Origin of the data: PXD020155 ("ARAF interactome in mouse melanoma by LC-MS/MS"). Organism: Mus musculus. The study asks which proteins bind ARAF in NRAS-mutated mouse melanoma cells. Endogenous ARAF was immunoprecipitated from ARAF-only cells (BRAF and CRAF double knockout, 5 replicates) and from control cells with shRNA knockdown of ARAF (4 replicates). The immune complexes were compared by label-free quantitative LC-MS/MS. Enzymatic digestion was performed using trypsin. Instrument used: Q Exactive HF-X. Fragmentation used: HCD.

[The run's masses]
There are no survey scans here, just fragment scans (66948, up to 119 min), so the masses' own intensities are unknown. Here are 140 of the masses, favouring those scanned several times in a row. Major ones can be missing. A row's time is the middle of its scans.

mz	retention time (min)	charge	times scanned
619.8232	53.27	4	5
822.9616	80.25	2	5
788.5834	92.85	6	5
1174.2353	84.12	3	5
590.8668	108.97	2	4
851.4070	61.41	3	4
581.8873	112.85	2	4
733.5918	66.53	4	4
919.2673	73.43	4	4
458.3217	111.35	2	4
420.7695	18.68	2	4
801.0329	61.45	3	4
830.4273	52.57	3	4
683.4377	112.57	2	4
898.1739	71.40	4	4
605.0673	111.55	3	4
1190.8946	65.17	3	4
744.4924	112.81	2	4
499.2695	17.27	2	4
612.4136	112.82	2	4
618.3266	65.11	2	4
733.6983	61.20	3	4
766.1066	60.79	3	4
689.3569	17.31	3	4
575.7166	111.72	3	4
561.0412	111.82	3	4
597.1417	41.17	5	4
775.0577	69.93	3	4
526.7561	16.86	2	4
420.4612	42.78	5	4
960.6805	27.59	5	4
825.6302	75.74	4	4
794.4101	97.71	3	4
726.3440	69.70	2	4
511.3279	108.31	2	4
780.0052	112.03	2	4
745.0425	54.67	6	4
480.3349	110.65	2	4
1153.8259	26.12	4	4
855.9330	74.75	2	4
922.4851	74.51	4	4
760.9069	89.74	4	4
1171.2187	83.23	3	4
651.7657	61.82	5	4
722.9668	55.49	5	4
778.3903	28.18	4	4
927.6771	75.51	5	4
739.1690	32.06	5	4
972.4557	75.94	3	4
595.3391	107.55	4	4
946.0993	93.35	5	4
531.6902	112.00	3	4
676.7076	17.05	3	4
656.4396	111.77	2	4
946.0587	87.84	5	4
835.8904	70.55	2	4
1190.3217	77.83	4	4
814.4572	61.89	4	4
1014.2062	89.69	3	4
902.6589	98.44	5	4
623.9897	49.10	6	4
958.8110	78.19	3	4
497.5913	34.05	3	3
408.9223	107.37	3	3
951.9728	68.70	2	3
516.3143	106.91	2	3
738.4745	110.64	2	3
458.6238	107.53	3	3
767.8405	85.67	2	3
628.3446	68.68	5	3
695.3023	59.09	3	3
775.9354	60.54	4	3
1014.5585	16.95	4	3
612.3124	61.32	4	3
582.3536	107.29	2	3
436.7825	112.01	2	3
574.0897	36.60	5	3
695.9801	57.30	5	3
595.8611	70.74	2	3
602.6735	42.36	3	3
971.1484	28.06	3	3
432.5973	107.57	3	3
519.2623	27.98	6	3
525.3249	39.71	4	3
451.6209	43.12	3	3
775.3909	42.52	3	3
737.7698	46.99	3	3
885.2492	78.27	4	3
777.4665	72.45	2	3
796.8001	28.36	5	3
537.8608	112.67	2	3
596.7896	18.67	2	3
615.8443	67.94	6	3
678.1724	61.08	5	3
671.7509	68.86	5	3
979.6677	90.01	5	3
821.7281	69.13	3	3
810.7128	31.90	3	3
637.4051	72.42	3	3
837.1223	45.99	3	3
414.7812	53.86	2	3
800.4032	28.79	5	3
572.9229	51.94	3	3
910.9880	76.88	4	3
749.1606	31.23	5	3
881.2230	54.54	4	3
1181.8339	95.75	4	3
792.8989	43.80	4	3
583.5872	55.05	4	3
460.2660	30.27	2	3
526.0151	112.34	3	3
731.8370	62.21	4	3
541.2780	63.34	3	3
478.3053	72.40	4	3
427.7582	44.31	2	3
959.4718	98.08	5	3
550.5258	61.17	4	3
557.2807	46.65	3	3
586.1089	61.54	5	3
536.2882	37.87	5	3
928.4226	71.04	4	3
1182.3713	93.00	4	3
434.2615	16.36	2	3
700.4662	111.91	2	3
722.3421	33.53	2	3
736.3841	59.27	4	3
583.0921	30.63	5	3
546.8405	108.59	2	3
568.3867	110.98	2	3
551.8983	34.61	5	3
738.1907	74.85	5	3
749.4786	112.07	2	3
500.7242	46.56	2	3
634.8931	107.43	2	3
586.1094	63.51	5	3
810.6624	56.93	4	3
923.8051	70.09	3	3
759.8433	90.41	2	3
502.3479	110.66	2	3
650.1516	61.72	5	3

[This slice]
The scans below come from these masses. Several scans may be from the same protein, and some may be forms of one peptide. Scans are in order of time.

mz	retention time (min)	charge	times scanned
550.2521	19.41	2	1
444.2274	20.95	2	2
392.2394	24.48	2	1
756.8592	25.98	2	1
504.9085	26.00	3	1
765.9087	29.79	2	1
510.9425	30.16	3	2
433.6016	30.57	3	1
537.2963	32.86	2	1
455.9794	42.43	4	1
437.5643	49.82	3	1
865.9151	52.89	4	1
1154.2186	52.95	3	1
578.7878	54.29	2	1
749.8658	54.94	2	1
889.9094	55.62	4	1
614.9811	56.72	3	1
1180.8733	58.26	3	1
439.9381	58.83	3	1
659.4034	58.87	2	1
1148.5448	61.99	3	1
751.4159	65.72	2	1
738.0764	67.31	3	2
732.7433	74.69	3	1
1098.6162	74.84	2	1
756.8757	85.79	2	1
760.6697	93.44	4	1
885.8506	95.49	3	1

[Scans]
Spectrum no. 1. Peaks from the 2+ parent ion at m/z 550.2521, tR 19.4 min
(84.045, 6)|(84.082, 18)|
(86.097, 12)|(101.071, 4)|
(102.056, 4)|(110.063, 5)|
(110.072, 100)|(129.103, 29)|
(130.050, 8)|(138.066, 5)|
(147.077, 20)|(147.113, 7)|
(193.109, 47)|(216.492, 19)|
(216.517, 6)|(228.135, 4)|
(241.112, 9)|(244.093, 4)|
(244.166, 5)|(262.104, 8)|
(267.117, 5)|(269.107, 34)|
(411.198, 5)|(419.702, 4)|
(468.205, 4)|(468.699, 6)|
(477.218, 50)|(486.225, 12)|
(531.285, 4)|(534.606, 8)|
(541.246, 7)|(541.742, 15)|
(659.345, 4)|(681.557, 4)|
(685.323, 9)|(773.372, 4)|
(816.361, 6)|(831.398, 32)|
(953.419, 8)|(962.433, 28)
Call: HMGRLNEDQ
Match probability: 0.90
Next best: none in contention
Protein: YEATS domain-containing protein 2 (Yeats2, Q3TUF7)
Assignments: 84.045 imm E-H2O, 86.097 imm L/I, 101.071 imm Q, 102.056 imm E, 110.072 imm H, 130.050 y1-NH3, 147.077 y1, 228.135 LN internal, 241.112 a2, 244.093 y2-H2O, 262.104 y2, 269.107 b2, 419.702 b7²⁺, 468.205 b8-H2O²⁺, 468.699 b8-NH3²⁺, 477.218 b8²⁺, 541.246 p-H2O²⁺, 541.742 p-NH3²⁺, 831.398 y7, 953.419 b8, 962.433 y8

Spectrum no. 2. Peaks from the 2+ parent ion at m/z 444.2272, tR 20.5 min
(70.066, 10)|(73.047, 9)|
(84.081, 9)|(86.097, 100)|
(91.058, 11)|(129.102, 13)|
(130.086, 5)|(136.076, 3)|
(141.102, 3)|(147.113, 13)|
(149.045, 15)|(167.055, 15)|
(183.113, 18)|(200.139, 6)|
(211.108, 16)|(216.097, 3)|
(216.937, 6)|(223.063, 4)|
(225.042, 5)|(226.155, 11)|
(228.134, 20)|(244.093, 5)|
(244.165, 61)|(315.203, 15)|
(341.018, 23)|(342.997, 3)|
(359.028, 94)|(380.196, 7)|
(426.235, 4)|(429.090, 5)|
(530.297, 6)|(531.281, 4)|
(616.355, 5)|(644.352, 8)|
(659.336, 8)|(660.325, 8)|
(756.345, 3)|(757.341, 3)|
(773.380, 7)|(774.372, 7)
Call: GGEELSAPK
Match probability: 0.65
Next best: none in contention
Protein: Laminin subunit gamma-3 (Lamc3, Q9R0B6), if the peptide is right
Assignments: 70.066 imm P, 84.081 imm K-NH3, 86.097 imm L/I, 129.102 y1-H2O, 130.086 y1-NH3, 147.113 y1, 216.097 a3, 226.155 y2-H2O, 244.093 b3, 244.165 y2, 315.203 y3

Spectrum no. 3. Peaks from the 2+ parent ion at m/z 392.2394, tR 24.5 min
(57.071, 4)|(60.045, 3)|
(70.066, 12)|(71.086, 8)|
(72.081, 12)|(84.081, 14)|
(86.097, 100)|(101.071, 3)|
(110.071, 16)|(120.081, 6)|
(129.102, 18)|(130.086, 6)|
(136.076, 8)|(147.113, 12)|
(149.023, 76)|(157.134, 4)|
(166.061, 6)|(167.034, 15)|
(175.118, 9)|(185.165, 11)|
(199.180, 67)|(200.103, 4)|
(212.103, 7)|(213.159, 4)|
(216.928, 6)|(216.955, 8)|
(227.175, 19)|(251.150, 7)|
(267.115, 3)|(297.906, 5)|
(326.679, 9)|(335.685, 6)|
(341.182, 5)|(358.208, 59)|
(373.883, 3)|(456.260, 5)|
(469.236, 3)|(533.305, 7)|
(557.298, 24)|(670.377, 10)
Call: LLAQPNK
Match probability: 0.90
Next best: none in contention
Protein: Mediator of RNA polymerase II transcription subunit 13-like (Med13l, Q6JPI3)
Assignments: 70.066 imm P, 84.081 imm K-NH3, 86.097 imm L/I, 101.071 imm Q, 129.102 y1-H2O, 130.086 y1-NH3, 147.113 y1, 199.180 a2, 200.103 AQ internal, 212.103 PN internal, 227.175 b2, 341.182 y3-NH3, 358.208 y3, 469.236 y4-NH3, 557.298 y5

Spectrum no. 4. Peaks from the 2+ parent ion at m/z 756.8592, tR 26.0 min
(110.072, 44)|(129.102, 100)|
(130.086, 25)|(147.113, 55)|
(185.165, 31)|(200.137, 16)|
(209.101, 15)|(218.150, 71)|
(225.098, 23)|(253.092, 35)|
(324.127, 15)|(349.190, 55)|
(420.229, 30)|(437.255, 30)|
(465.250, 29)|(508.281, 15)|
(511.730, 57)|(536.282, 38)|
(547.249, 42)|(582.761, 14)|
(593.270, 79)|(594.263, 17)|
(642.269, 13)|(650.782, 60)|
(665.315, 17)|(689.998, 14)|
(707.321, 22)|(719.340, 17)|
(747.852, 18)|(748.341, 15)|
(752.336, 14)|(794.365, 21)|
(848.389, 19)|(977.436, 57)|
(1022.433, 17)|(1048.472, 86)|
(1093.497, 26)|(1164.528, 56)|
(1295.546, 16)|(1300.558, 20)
Call: VLDHAEENNAAMAK
Match probability: 0.99
Next best: none in contention
Protein: Uracil phosphoribosyltransferase homolog (Uprt, B1AVZ0)
Assignments: 110.072 imm H, 129.102 y1-H2O, 130.086 y1-NH3, 147.113 y1, 185.165 a2, 200.137 y2-H2O, 209.101 HA internal, 218.150 y2, 225.098 DH-CO internal, 253.092 DH internal, 324.127 DHA internal, 349.190 y3, 420.229 y4, 465.250 b4, 511.730 b9²⁺, 536.282 b5, 547.249 b10²⁺, 582.761 b11²⁺, 593.270 y11²⁺, 642.269 y12-NH3²⁺, 650.782 y12²⁺, 707.321 y13²⁺, 747.852 p-H2O²⁺, 748.341 p-NH3²⁺, 794.365 b7, 848.389 y8, 977.436 y9, 1048.472 y10, 1093.497 b10, 1164.528 b11, 1300.558 y12

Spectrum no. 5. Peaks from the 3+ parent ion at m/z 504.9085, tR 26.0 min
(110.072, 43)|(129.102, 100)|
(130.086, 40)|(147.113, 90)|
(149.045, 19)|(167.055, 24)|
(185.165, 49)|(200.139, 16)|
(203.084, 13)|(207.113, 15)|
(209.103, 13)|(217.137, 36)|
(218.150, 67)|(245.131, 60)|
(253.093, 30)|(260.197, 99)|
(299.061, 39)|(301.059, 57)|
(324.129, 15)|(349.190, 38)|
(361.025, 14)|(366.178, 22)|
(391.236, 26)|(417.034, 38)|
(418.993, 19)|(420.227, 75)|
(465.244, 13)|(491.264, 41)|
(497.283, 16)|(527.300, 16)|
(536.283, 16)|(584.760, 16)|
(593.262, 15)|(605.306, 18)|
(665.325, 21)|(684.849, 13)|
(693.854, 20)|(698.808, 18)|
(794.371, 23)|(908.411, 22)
Same neutral mass as scan 4, at another charge and at about the same time. Shared peaks include that scan's b4, b5, b7, y1, y2, y3 and y4.
Call: VLDHAEENNAAMAK
Match probability: 0.99
Next best: none in contention
Protein: Uracil phosphoribosyltransferase homolog (Uprt, B1AVZ0)
Assignments: 110.072 imm H, 129.102 y1-H2O, 130.086 y1-NH3, 147.113 y1, 185.165 a2, 200.139 y2-H2O, 203.084 AM internal, 209.103 HA internal, 218.150 y2, 253.093 DH internal, 324.129 DHA internal, 349.190 y3, 366.178 LDH internal, 420.227 y4, 465.244 b4, 491.264 y5, 536.283 b5, 584.760 y11-NH3²⁺, 605.306 y6, 665.325 b6, 698.808 y13-NH3²⁺, 794.371 b7, 908.411 b8

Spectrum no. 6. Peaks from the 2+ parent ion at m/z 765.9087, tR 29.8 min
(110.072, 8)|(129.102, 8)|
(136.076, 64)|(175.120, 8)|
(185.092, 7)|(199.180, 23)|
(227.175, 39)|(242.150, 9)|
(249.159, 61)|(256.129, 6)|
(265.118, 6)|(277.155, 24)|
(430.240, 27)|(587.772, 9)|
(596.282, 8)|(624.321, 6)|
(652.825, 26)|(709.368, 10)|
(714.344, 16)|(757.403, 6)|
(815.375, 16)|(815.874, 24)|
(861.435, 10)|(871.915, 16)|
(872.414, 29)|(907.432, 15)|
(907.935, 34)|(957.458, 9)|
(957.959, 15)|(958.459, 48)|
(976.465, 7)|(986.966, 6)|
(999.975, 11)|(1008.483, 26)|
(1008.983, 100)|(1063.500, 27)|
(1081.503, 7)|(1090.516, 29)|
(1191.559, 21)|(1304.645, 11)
Call: ILIQSDEETQRAK
Match probability: 0.99
Next best: none in contention
Protein: Uracil phosphoribosyltransferase homolog (Uprt, B1AVZ0)
Assignments: 129.102 y1-H2O, 199.180 a2, 227.175 b2, 587.772 y10-NH3²⁺, 596.282 y10²⁺, 652.825 y11²⁺, 709.368 y12²⁺, 757.403 p-NH3²⁺, 861.435 y7, 958.459 y8-H2O, 976.465 y8, 1063.500 y9, 1191.559 y10, 1304.645 y11

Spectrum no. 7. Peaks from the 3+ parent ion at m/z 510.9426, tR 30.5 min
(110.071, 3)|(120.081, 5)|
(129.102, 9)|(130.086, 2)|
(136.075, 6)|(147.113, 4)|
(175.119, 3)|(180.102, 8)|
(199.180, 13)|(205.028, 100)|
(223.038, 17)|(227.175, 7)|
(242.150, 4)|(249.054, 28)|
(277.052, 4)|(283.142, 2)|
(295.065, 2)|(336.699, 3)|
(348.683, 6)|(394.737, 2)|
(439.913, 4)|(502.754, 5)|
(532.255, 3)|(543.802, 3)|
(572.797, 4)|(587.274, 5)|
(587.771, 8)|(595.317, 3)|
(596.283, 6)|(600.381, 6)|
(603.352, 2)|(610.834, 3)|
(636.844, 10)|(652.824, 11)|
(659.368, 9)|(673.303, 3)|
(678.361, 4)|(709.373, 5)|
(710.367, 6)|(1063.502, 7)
The same neutral mass as scan 6, in a different charge state. The peaks in common include scan 6's b2, y9, y10²⁺, y11²⁺ and y12²⁺.
Call: ILIQSDEETQRAK
Match probability: 0.99
Next best: none in contention
Protein: Uracil phosphoribosyltransferase homolog (Uprt, B1AVZ0)
Assignments: 129.102 y1-H2O, 130.086 y1-NH3, 147.113 y1, 199.180 a2, 227.175 b2, 532.255 y9²⁺, 587.274 y10-H2O²⁺, 587.771 y10-NH3²⁺, 596.283 y10²⁺, 603.352 y5, 652.824 y11²⁺, 709.373 y12²⁺, 1063.502 y9

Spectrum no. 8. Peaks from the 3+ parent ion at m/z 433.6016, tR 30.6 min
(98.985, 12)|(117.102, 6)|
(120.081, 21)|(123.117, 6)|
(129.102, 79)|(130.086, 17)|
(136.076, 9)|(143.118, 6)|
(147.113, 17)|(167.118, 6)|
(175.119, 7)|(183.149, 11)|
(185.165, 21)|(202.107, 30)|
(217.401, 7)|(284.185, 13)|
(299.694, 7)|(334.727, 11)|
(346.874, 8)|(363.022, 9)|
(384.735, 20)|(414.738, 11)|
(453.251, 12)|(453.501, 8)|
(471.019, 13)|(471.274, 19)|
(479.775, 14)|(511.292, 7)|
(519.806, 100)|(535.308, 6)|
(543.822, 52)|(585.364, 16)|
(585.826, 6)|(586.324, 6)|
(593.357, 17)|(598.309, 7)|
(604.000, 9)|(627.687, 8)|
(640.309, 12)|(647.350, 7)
Call: LVSAQIRDRLK
Match probability: 0.90
Next best: none in contention
Protein: C-1-tetrahydrofolate synthase, cytoplasmic (Mthfd1, Q922D8)
Assignments: 129.102 y1-H2O, 130.086 y1-NH3, 147.113 y1, 185.165 a2, 384.735 b7²⁺, 511.292 b9-H2O²⁺, 535.308 y9-NH3²⁺, 543.822 y9²⁺, 593.357 y10²⁺

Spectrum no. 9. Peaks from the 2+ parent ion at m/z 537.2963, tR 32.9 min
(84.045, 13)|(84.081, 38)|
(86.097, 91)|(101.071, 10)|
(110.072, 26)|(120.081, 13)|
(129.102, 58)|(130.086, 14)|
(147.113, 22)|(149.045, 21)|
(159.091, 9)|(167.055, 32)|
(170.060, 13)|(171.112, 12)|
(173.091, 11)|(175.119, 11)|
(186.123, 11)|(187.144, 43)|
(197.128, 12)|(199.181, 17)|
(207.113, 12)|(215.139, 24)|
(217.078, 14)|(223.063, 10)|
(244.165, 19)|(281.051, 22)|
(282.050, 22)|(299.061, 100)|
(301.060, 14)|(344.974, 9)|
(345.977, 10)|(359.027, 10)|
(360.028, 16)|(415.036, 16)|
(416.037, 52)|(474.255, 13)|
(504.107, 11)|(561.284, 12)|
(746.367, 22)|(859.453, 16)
Call: ITIGQSPTEK
Match probability: 0.99
Next best: none in contention
Protein: C-1-tetrahydrofolate synthase, cytoplasmic (Mthfd1, Q922D8)
Assignments: 84.045 imm E-H2O, 84.081 imm K-NH3, 86.097 imm L/I, 101.071 imm Q, 129.102 y1-H2O, 130.086 y1-NH3, 147.113 y1, 187.144 a2, 197.128 b2-H2O, 215.139 b2, 474.255 y4, 561.284 y5, 746.367 y7, 859.453 y8

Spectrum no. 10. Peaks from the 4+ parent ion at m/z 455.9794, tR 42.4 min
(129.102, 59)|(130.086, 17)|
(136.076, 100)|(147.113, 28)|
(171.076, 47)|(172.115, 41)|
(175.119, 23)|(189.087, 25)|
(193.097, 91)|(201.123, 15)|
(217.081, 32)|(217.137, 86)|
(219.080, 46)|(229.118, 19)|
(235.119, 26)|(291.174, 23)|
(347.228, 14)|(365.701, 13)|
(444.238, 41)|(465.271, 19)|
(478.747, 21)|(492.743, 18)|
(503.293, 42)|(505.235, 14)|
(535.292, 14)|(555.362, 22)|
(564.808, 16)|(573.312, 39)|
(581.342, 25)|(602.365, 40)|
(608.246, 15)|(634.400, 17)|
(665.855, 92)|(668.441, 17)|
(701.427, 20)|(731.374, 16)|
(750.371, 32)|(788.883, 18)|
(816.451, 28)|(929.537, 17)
Call: MIDMPVERMHPHLSK
Match probability: 0.90
Next best: none in contention
Protein: RNA-binding protein with serine-rich domain 1 (Rnps1, Q99M28)
Assignments: 129.102 y1-H2O, 130.086 y1-NH3, 147.113 y1, 217.137 a2, 291.174 y5²⁺, 347.228 y3, 444.238 y11³⁺, 581.342 y5, 665.855 y11²⁺, 731.374 y12²⁺, 750.371 PVERMH internal, 788.883 y13²⁺

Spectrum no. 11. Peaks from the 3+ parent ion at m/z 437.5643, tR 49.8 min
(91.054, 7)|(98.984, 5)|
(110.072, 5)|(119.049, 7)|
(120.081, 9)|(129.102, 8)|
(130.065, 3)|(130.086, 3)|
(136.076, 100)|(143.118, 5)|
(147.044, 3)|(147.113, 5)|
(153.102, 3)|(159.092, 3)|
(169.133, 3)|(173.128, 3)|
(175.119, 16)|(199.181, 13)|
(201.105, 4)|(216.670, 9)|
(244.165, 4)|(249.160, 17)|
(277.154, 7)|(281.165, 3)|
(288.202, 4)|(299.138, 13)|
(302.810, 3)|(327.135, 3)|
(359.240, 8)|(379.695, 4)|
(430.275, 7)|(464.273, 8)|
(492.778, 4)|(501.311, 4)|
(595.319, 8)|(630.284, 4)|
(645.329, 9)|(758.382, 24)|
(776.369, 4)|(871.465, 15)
Call: YYLLYYREK
Match probability: 0.99
Next best: none in contention
Protein: Protein-L-isoaspartate O-methyltransferase domain-containing protein 2 (Pcmtd2, Q8BHD8)
Assignments: 129.102 y1-H2O, 130.086 y1-NH3, 136.076 imm Y, 147.113 y1, 249.160 YL-CO internal, 277.154 YL internal, 299.138 a2, 327.135 b2, 379.695 y5²⁺, 492.778 y7²⁺, 595.319 y4, 758.382 y5, 871.465 y6

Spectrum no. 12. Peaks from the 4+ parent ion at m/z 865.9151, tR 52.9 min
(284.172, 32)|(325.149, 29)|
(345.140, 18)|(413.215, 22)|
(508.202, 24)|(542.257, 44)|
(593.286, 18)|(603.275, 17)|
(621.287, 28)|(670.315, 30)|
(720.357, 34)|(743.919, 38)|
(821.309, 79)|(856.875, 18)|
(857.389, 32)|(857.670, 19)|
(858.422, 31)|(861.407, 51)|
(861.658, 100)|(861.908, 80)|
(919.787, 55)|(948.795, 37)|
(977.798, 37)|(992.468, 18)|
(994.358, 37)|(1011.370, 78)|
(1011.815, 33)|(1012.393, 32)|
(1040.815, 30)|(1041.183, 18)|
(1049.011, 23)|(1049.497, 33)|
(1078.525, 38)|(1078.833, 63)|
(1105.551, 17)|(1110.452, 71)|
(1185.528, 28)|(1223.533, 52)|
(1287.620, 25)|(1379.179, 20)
Call: QVNSTSSPSPEHLLAEDRVLDHAEENNAAMAK
Match probability: 0.90
Next best: none in contention
Protein: Uracil phosphoribosyltransferase homolog (Uprt, B1AVZ0)
Assignments: 325.149 b3-NH3, 858.422 y23³⁺, 861.658 p-NH3⁴⁺, 861.908 p-NH3⁴⁺ M+1, 919.787 y25³⁺, 948.795 y26³⁺, 977.798 y27³⁺, 992.468 y18²⁺, 1049.011 y19²⁺, 1078.525 y30³⁺, 1105.551 y20²⁺, 1185.528 y11, 1379.179 y25²⁺

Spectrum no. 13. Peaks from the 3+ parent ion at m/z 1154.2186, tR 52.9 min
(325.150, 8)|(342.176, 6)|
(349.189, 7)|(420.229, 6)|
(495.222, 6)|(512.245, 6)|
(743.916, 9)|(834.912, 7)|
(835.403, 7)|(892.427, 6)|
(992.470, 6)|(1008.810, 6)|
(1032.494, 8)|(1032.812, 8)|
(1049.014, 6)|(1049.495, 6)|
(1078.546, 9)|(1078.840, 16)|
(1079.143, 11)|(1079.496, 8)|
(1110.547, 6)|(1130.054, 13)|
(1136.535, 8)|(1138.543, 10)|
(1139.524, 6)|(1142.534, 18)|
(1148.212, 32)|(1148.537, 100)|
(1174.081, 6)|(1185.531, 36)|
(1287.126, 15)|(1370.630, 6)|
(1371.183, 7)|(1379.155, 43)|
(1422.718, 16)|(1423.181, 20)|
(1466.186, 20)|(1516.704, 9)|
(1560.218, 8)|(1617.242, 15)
The same neutral mass as scan 12, in a different charge state and at about the same time. The peaks in common include that scan's y11, y18²⁺, y19²⁺ and y25²⁺.
Call: QVNSTSSPSPEHLLAEDRVLDHAEENNAAMAK
Match probability: 0.90
Next best: none in contention
Protein: Uracil phosphoribosyltransferase homolog (Uprt, B1AVZ0)
Assignments: 325.150 b3-NH3, 342.176 b3, 349.189 y3, 420.229 y4, 512.245 b5-H2O, 834.912 y15²⁺, 892.427 y16²⁺, 992.470 y18²⁺, 1049.014 y19²⁺, 1130.054 b21-NH3²⁺, 1138.543 b21²⁺, 1148.212 p-H2O³⁺, 1148.537 p-NH3³⁺, 1174.081 y21²⁺, 1185.531 y11, 1287.126 y23²⁺, 1370.630 y25-NH3²⁺, 1379.155 y25²⁺, 1466.186 y27²⁺, 1516.704 y28²⁺, 1560.218 y29²⁺, 1617.242 y30²⁺

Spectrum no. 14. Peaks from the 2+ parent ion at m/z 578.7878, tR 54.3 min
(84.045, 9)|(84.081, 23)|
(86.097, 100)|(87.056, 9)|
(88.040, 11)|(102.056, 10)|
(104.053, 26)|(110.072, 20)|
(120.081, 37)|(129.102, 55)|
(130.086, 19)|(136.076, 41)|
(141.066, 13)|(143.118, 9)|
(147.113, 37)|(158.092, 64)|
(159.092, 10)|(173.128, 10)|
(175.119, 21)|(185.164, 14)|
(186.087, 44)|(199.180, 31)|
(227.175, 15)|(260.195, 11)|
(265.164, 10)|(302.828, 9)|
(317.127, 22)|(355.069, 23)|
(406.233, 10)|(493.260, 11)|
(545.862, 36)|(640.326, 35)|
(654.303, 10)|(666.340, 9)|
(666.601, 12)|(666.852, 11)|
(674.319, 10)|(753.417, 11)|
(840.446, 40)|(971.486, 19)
Call: NAMSIFSSATK
Match probability: 0.99
Next best: none in contention
Protein: Mediator of RNA polymerase II transcription subunit 13-like (Med13l, Q6JPI3)
Assignments: 84.081 imm K-NH3, 86.097 imm L/I, 87.056 a1, 104.053 imm M, 120.081 imm F, 129.102 y1-H2O, 130.086 y1-NH3, 147.113 y1, 158.092 a2, 186.087 b2, 317.127 b3, 406.233 y4, 493.260 y5, 640.326 y6, 753.417 y7, 840.446 y8, 971.486 y9

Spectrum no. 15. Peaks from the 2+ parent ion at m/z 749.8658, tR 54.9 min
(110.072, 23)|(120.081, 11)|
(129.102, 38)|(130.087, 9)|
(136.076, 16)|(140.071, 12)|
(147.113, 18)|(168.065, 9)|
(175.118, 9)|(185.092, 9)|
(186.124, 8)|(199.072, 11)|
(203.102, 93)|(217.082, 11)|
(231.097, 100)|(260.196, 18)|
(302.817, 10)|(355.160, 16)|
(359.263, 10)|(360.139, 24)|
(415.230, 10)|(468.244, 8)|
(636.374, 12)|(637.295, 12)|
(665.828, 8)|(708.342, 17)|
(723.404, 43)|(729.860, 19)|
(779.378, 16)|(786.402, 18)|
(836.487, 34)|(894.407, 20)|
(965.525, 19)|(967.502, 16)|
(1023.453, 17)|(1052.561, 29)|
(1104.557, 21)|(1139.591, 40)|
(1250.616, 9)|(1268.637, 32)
Call: TEESSELSNYVIK
Match probability: 0.99
Next best: none in contention
Protein: YEATS domain-containing protein 2 (Yeats2, Q3TUF7)
Assignments: 129.102 y1-H2O, 130.087 y1-NH3, 136.076 imm Y, 147.113 y1, 199.072 ES-H2O internal, 203.102 a2, 217.082 ES internal, 231.097 b2, 260.196 y2, 359.263 y3, 360.139 b3, 636.374 y5, 723.404 y6, 836.487 y7, 965.525 y8, 1052.561 y9, 1139.591 y10, 1250.616 y11-H2O, 1268.637 y11
Likely interfering peptide: TGTYRQLFHPEQLITGKEDAANNYAR, charge 4, m/z 749.13; its peaks: 175.118 y1, 708.342 y6, 779.378 y7, 894.407 y8, 967.502 b8, 1023.453 y9, 1104.557 b9

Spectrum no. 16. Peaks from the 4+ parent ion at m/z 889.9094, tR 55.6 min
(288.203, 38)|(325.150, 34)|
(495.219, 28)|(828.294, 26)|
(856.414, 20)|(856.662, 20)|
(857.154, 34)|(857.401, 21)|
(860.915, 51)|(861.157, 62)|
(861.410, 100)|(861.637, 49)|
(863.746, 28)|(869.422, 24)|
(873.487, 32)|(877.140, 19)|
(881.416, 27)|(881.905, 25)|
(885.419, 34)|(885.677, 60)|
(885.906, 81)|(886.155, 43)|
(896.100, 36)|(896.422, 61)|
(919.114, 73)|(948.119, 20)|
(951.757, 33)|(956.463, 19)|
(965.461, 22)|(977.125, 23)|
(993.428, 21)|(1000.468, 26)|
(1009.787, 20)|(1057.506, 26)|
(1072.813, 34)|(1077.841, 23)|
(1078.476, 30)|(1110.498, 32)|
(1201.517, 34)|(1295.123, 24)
Call: no reliable match

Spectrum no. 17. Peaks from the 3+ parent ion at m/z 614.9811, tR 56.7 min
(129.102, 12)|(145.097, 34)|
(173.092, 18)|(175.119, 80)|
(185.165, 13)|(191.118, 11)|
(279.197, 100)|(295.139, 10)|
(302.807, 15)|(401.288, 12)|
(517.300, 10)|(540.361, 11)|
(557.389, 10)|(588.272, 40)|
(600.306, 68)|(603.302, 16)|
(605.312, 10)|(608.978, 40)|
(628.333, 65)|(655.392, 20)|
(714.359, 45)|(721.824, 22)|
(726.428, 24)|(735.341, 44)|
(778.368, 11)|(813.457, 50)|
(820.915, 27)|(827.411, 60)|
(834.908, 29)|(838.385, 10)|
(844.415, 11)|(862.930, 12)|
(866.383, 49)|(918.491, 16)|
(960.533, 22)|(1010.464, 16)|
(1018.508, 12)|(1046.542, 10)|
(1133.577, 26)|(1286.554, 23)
Call: TASRGDFMFSADRLIR
Match probability: 0.99
Next best: none in contention
Protein: Uracil phosphoribosyltransferase homolog (Uprt, B1AVZ0)
Assignments: 145.097 a2, 173.092 b2, 175.119 y1, 279.197 y4²⁺, 401.288 y3, 540.361 y4-NH3, 557.389 y4, 588.272 b6, 608.978 p-H2O³⁺, 628.333 y10²⁺, 655.392 y5-NH3, 714.359 y12²⁺, 721.824 b13²⁺, 726.428 y6-NH3, 735.341 b7, 778.368 b14²⁺, 813.457 y7-NH3, 827.411 y14-NH3²⁺, 834.908 b15²⁺, 838.385 a8, 862.930 y15-NH3²⁺, 866.383 b8, 960.533 y8-NH3, 1286.554 b12

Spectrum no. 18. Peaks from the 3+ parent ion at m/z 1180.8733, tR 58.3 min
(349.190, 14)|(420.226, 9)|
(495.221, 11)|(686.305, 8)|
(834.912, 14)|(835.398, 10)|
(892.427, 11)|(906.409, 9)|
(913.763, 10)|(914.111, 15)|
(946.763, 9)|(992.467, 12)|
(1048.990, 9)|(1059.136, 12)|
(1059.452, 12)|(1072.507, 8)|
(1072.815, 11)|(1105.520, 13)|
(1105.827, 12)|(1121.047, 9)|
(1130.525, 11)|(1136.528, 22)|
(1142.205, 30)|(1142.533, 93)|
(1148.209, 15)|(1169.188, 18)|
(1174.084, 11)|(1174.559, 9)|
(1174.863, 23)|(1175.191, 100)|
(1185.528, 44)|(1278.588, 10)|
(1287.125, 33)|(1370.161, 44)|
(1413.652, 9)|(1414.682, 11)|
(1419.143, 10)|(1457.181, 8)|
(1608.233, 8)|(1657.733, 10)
Compared with scan 13, the neutral mass is about 79.96 Da heavier. The peaks in common include scan 13's y4, y11, y15²⁺, y16²⁺, y18²⁺, y19²⁺, y21²⁺ and y23²⁺. Shifted by that mass, divided by the ion's charge: that scan's y25²⁺ to 1419.143.
Call: QVNSTSSPS[+79.9663]PEHLLAEDRVLDHAEENNAAMAK
Match probability: 0.85
Next best: none in contention
Protein: Uracil phosphoribosyltransferase homolog (Uprt, B1AVZ0)
Assignments: 349.190 y3, 420.226 y4, 686.305 b7-H2O, 834.912 y15²⁺, 892.427 y16²⁺, 992.467 y18²⁺, 1048.990 y19²⁺, 1121.047 b20²⁺, 1148.209 p-H3PO4³⁺, 1174.084 y21²⁺, 1174.863 p-H2O³⁺, 1175.191 p-NH3³⁺, 1185.528 y11, 1278.588 y23-NH3²⁺, 1287.125 y23²⁺, 1370.161 y25-H3PO4²⁺, 1413.652 y13, 1419.143 y25²⁺, 1457.181 y27-H3PO4²⁺, 1608.233 y30-H3PO4²⁺

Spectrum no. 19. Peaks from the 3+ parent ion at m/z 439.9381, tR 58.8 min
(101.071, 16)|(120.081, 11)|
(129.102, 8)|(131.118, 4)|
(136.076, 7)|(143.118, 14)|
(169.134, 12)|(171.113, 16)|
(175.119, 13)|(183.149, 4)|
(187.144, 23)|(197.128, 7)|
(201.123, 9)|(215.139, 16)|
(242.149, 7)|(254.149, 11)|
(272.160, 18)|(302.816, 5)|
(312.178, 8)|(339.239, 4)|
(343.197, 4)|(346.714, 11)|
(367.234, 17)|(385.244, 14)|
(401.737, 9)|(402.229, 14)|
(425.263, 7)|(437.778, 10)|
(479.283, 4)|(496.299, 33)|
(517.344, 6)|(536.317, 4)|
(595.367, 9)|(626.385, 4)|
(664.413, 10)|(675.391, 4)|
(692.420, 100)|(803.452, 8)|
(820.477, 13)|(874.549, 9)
Call: IGITLQPVALHR
Match probability: 0.98
Next best: none in contention
Protein: YEATS domain-containing protein 2 (Yeats2, Q3TUF7)
Assignments: 101.071 imm Q, 143.118 a2, 169.134 PV-CO internal, 171.113 b2, 175.119 y1, 187.144 IT-CO internal, 197.128 PV internal, 215.139 IT internal, 242.149 LQ internal, 254.149 GIT-H2O internal, 272.160 GIT internal, 312.178 y2, 343.197 TLQ internal, 346.714 y6²⁺, 367.234 b4-H2O, 385.244 b4, 402.229 y7-NH3²⁺, 425.263 y3, 496.299 y4, 595.367 y5, 626.385 b6, 675.391 y6-NH3, 692.420 y6, 803.452 y7-NH3, 820.477 y7

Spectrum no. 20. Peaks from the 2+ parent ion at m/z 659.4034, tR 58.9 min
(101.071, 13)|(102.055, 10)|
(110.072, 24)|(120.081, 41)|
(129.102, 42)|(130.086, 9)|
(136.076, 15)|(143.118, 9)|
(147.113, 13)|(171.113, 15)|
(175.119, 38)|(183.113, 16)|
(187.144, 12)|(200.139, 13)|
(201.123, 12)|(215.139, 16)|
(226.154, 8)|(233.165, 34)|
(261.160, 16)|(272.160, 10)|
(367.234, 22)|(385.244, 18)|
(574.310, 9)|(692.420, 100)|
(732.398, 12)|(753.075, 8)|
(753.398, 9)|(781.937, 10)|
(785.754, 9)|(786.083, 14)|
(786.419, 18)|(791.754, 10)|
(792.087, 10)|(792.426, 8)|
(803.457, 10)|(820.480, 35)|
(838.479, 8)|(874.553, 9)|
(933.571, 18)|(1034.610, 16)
Same neutral mass as scan 19, in a different charge state and at about the same time. Shared peaks include scan 19's b2, b4, y1, y6 and y7.
Call: IGITLQPVALHR
Match probability: 0.99
Next best: none in contention
Protein: YEATS domain-containing protein 2 (Yeats2, Q3TUF7)
Assignments: 101.071 imm Q, 110.072 imm H, 143.118 a2, 171.113 b2, 175.119 y1, 187.144 IT-CO internal, 215.139 IT internal, 272.160 GIT internal, 367.234 b4-H2O, 385.244 b4, 692.420 y6, 803.457 y7-NH3, 820.480 y7, 933.571 y8, 1034.610 y9

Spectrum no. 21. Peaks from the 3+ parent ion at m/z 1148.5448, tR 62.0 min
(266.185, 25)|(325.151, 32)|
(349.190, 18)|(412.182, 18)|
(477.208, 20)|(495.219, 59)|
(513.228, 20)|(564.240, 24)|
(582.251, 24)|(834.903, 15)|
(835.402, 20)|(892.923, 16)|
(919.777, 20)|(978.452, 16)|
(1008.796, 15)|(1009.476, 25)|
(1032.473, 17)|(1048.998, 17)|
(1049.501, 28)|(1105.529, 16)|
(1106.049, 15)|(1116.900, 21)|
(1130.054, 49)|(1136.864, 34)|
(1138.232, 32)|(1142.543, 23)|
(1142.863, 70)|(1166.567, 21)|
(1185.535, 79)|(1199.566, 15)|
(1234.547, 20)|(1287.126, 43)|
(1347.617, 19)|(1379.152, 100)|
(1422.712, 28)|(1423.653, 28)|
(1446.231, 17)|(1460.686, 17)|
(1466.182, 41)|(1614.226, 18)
Against scan 12, this peptide measures about 17.02 Da lighter. Recurring here: that scan's y11, y19²⁺, y20²⁺ and y25²⁺.
Call: [-17.0265]-QVNSTSSPSPEHLLAEDRVLDHAEENNAAMAK
Match probability: 0.90
Next best: none in contention
Protein: Uracil phosphoribosyltransferase homolog (Uprt, B1AVZ0)
Assignments: 325.151 b3, 349.190 y3, 412.182 b4, 495.219 b5-H2O, 513.228 b5, 582.251 b6-H2O, 834.903 y15²⁺, 835.402 y15²⁺ M+1, 1048.998 y19²⁺, 1049.501 y19²⁺ M+1, 1105.529 y20²⁺, 1130.054 b21²⁺, 1142.543 p-H2O³⁺, 1142.863 p-NH3³⁺, 1185.535 y11, 1234.547 b12, 1287.126 y23²⁺, 1347.617 b13, 1379.152 y25²⁺, 1460.686 b14, 1466.182 y27²⁺

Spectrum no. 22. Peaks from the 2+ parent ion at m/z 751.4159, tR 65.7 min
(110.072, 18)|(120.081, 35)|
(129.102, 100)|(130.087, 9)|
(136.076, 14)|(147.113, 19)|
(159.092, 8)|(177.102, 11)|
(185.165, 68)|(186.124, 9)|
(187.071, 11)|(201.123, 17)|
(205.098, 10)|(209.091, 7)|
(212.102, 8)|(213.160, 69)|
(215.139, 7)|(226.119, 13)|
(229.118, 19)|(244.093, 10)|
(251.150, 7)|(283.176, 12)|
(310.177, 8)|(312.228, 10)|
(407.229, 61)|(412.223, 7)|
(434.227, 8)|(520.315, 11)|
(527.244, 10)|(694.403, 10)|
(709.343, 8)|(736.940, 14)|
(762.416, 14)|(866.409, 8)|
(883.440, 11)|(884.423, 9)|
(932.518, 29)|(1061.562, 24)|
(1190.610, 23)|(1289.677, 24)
Call: LVVEEGLNQLPYK
Match probability: 0.99
Next best: none in contention
Protein: Uracil phosphoribosyltransferase homolog (Uprt, B1AVZ0)
Assignments: 129.102 y1-H2O, 130.087 y1-NH3, 136.076 imm Y, 147.113 y1, 185.165 a2, 187.071 EG internal, 201.123 VE-CO internal, 213.160 b2, 229.118 VE internal, 310.177 y2, 312.228 b3, 407.229 y3, 520.315 y4, 762.416 y6, 932.518 y8, 1061.562 y9, 1190.610 y10, 1289.677 y11

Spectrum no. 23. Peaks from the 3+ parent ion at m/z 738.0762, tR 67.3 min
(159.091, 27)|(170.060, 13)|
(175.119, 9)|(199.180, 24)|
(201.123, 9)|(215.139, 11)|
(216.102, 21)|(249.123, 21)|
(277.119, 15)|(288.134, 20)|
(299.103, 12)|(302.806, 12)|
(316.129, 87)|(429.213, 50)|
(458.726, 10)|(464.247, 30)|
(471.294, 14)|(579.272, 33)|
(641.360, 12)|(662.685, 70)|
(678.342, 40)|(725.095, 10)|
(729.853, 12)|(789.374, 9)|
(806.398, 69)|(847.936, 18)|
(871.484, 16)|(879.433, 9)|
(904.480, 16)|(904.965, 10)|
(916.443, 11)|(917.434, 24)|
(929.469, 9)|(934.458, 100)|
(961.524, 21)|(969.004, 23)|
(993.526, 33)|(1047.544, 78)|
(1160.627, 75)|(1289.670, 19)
Call: LLPM[+15.9949]NDQIRELQTIIRDK
Match probability: 0.60
Next best: none in contention
Protein: Uracil phosphoribosyltransferase homolog (Uprt, B1AVZ0), if the peptide is right
Assignments: 199.180 a2, 662.685 y16³⁺, 871.484 y14²⁺, 961.524 y16-CH4SO²⁺, 993.526 y16²⁺

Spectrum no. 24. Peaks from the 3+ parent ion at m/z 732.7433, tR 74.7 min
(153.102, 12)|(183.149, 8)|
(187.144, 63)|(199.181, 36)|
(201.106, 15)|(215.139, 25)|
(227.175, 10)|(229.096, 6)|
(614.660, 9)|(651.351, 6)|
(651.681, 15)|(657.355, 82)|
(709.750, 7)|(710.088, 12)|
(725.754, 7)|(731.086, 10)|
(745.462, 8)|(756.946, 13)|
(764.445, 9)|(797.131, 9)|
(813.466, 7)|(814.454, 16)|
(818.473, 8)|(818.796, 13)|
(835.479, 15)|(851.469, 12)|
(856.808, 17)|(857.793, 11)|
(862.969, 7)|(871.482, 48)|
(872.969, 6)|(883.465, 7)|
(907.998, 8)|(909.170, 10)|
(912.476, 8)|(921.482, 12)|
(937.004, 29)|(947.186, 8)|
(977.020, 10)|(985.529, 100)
Call: LLPMNDQIRELQTIIRDK
Match probability: 0.90
Next best: none in contention
Protein: Uracil phosphoribosyltransferase homolog (Uprt, B1AVZ0)
Assignments: 199.181 a2, 227.175 b2, 657.355 y16³⁺, 745.462 y6, 756.946 y12²⁺, 814.454 y13²⁺, 862.969 y14-NH3²⁺, 871.482 y14²⁺, 937.004 y15²⁺, 977.020 y16-NH3²⁺, 985.529 y16²⁺

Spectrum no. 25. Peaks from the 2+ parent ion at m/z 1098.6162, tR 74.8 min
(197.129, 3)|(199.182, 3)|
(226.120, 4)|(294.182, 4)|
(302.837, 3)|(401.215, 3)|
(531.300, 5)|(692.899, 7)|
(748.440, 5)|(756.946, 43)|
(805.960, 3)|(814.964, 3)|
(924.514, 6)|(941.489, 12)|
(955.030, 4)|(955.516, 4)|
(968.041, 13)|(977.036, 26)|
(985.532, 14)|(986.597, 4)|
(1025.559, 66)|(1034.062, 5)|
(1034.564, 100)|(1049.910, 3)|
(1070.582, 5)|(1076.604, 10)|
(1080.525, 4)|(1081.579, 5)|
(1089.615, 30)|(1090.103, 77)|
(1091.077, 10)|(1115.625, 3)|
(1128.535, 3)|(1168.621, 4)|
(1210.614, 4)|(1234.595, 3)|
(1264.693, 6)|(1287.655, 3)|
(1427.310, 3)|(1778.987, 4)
Call: LLPMNDQIRELQTIIRDK
Match probability: 0.90
Next best: none in contention
Protein: Uracil phosphoribosyltransferase homolog (Uprt, B1AVZ0)
Assignments: 199.182 a2, 401.215 y3-NH3, 748.440 y12-NH3²⁺, 756.946 y12²⁺, 968.041 b16²⁺, 985.532 y16²⁺, 986.597 y8, 1025.559 b17²⁺, 1081.579 b9, 1089.615 p-H2O²⁺, 1090.103 p-NH3²⁺, 1115.625 y9, 1210.614 b10, 1778.987 b15

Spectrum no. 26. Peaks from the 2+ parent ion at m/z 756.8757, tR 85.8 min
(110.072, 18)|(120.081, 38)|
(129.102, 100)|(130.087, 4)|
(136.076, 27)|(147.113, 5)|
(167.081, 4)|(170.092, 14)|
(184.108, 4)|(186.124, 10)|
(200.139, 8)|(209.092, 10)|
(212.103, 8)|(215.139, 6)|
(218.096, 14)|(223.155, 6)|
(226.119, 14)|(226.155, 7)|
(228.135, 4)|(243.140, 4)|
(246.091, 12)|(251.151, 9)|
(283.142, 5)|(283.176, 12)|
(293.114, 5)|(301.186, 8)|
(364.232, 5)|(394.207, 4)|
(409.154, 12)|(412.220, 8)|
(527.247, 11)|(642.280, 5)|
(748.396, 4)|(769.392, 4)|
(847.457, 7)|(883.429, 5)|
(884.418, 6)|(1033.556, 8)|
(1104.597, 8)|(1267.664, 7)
Call: NMYASVVEDMILK
Match probability: 0.99
Next best: none in contention
Protein: YEATS domain-containing protein 2 (Yeats2, Q3TUF7)
Assignments: 129.102 y1-H2O, 130.087 y1-NH3, 136.076 imm Y, 147.113 y1, 218.096 a2, 246.091 b2, 409.154 b3, 748.396 y6, 847.457 y7, 1033.556 y9, 1104.597 y10, 1267.664 y11

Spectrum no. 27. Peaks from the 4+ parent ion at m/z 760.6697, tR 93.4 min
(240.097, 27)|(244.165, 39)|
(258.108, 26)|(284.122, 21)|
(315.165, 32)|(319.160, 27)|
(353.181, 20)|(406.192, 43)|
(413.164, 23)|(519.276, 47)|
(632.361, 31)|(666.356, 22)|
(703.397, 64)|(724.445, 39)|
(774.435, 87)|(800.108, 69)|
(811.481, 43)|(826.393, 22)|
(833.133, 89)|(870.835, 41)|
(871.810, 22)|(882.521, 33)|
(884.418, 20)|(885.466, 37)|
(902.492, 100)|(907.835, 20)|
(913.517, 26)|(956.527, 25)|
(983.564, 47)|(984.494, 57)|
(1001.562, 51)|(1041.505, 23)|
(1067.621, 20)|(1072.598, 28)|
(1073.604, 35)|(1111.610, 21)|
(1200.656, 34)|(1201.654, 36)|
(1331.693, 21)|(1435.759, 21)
Call: ATEQLVSDILRQALAVGYQTASPNRIPK
Match probability: 0.90
Next best: none in contention
Protein: YEATS domain-containing protein 2 (Yeats2, Q3TUF7)
Assignments: 244.165 y2, 284.122 b3-H2O, 413.164 b4-NH3, 666.356 y12²⁺, 724.445 y6, 800.108 y22³⁺, 811.481 y7, 826.393 b8-H2O, 833.133 y23³⁺, 870.835 y24³⁺, 882.521 y8, 913.517 y25³⁺, 956.527 y26³⁺, 983.564 y9, 1111.610 y10, 1331.693 y12

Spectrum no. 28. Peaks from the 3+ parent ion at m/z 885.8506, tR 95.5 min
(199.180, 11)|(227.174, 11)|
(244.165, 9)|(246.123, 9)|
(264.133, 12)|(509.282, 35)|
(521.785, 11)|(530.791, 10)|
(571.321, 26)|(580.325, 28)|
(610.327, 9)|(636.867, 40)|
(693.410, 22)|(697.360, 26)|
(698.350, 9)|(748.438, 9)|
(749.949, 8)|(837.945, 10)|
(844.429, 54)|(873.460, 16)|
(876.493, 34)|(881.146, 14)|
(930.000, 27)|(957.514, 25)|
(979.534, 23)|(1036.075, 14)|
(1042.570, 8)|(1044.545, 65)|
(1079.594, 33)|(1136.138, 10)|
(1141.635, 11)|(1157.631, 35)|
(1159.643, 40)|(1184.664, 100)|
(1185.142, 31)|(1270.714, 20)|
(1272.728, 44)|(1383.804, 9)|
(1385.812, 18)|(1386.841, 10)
Call: VLIEHGVQPSVIILLSLFSTPHGAK
Match probability: 0.90
Next best: none in contention
Protein: Uracil phosphoribosyltransferase homolog (Uprt, B1AVZ0)
Assignments: 199.180 LI-CO internal, 227.174 LI internal, 509.282 y5, 521.785 b10-H2O²⁺, 530.791 b10²⁺, 571.321 b11-H2O²⁺, 580.325 b11²⁺, 610.327 y6, 636.867 b12²⁺, 693.410 b13²⁺, 697.360 y7, 748.438 b7, 749.949 b14²⁺, 844.429 y8, 876.493 b8, 957.514 y9, 1042.570 b10-H2O, 1044.545 y10, 1141.635 b11-H2O, 1157.631 y11, 1159.643 b11, 1270.714 y12, 1272.728 b12, 1383.804 y13, 1385.812 b13

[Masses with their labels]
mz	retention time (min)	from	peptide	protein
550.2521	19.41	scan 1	HMGRLNEDQ	Yeats2
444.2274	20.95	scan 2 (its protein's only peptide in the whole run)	GGEELSAPK (uncertain)	Lamc3, if the peptide is right (rests on one peptide)
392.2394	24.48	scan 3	LLAQPNK	Med13l
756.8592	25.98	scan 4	VLDHAEENNAAMAK	Uprt
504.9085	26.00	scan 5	VLDHAEENNAAMAK	Uprt
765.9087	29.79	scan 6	ILIQSDEETQRAK	Uprt
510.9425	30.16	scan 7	ILIQSDEETQRAK	Uprt
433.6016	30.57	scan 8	LVSAQIRDRLK	Mthfd1
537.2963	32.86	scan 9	ITIGQSPTEK	Mthfd1
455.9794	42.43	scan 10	MIDMPVERMHPHLSK	Rnps1
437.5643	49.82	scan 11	YYLLYYREK	Pcmtd2
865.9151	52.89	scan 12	QVNSTSSPSPEHLLAEDRVLDHAEENNAAMAK	Uprt
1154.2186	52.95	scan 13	QVNSTSSPSPEHLLAEDRVLDHAEENNAAMAK	Uprt
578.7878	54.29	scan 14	NAMSIFSSATK	Med13l
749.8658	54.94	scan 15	TEESSELSNYVIK	Yeats2
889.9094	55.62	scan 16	unknown	-
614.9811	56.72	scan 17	TASRGDFMFSADRLIR	Uprt
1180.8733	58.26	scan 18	QVNSTSSPS[+79.9663]PEHLLAEDRVLDHAEENNAAMAK	Uprt
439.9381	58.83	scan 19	IGITLQPVALHR	Yeats2
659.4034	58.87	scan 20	IGITLQPVALHR	Yeats2
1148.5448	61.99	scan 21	[-17.0265]-QVNSTSSPSPEHLLAEDRVLDHAEENNAAMAK	Uprt
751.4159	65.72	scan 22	LVVEEGLNQLPYK	Uprt
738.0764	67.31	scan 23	LLPM[+15.9949]NDQIRELQTIIRDK (uncertain)	Uprt, if the peptide is right
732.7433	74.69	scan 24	LLPMNDQIRELQTIIRDK	Uprt
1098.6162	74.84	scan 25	LLPMNDQIRELQTIIRDK	Uprt
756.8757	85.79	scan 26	NMYASVVEDMILK	Yeats2
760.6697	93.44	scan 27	ATEQLVSDILRQALAVGYQTASPNRIPK	Yeats2
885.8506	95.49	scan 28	VLIEHGVQPSVIILLSLFSTPHGAK	Uprt

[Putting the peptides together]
- Scans 1, 15, 19, 20, 26 and 27: 5 peptides of YEATS domain-containing protein 2 (Yeats2, Q3TUF7). These scans cover residues 1116-1128, 1323-1375 and 1399-1407 of its 1407 residues.
- Scans 3 and 14: 2 peptides of Mediator of RNA polymerase II transcription subunit 13-like (Med13l, Q6JPI3). These scans cover residues 667-673 and 765-775 of its 2207 residues.
- Scans 4, 5, 6, 7, 12, 13, 17, 18, 21, 22, 24, 25 and 28: 7 peptides of Uracil phosphoribosyltransferase homolog (Uprt, B1AVZ0). These scans cover residues 17-48, 113-159, 208-220 and 254-278 of its 310 residues. Scan 23 may belong here too.
- Scans 8 and 9: 2 peptides of C-1-tetrahydrofolate synthase, cytoplasmic (Mthfd1, Q922D8). These scans cover residues 11-21 and 544-553 of its 935 residues.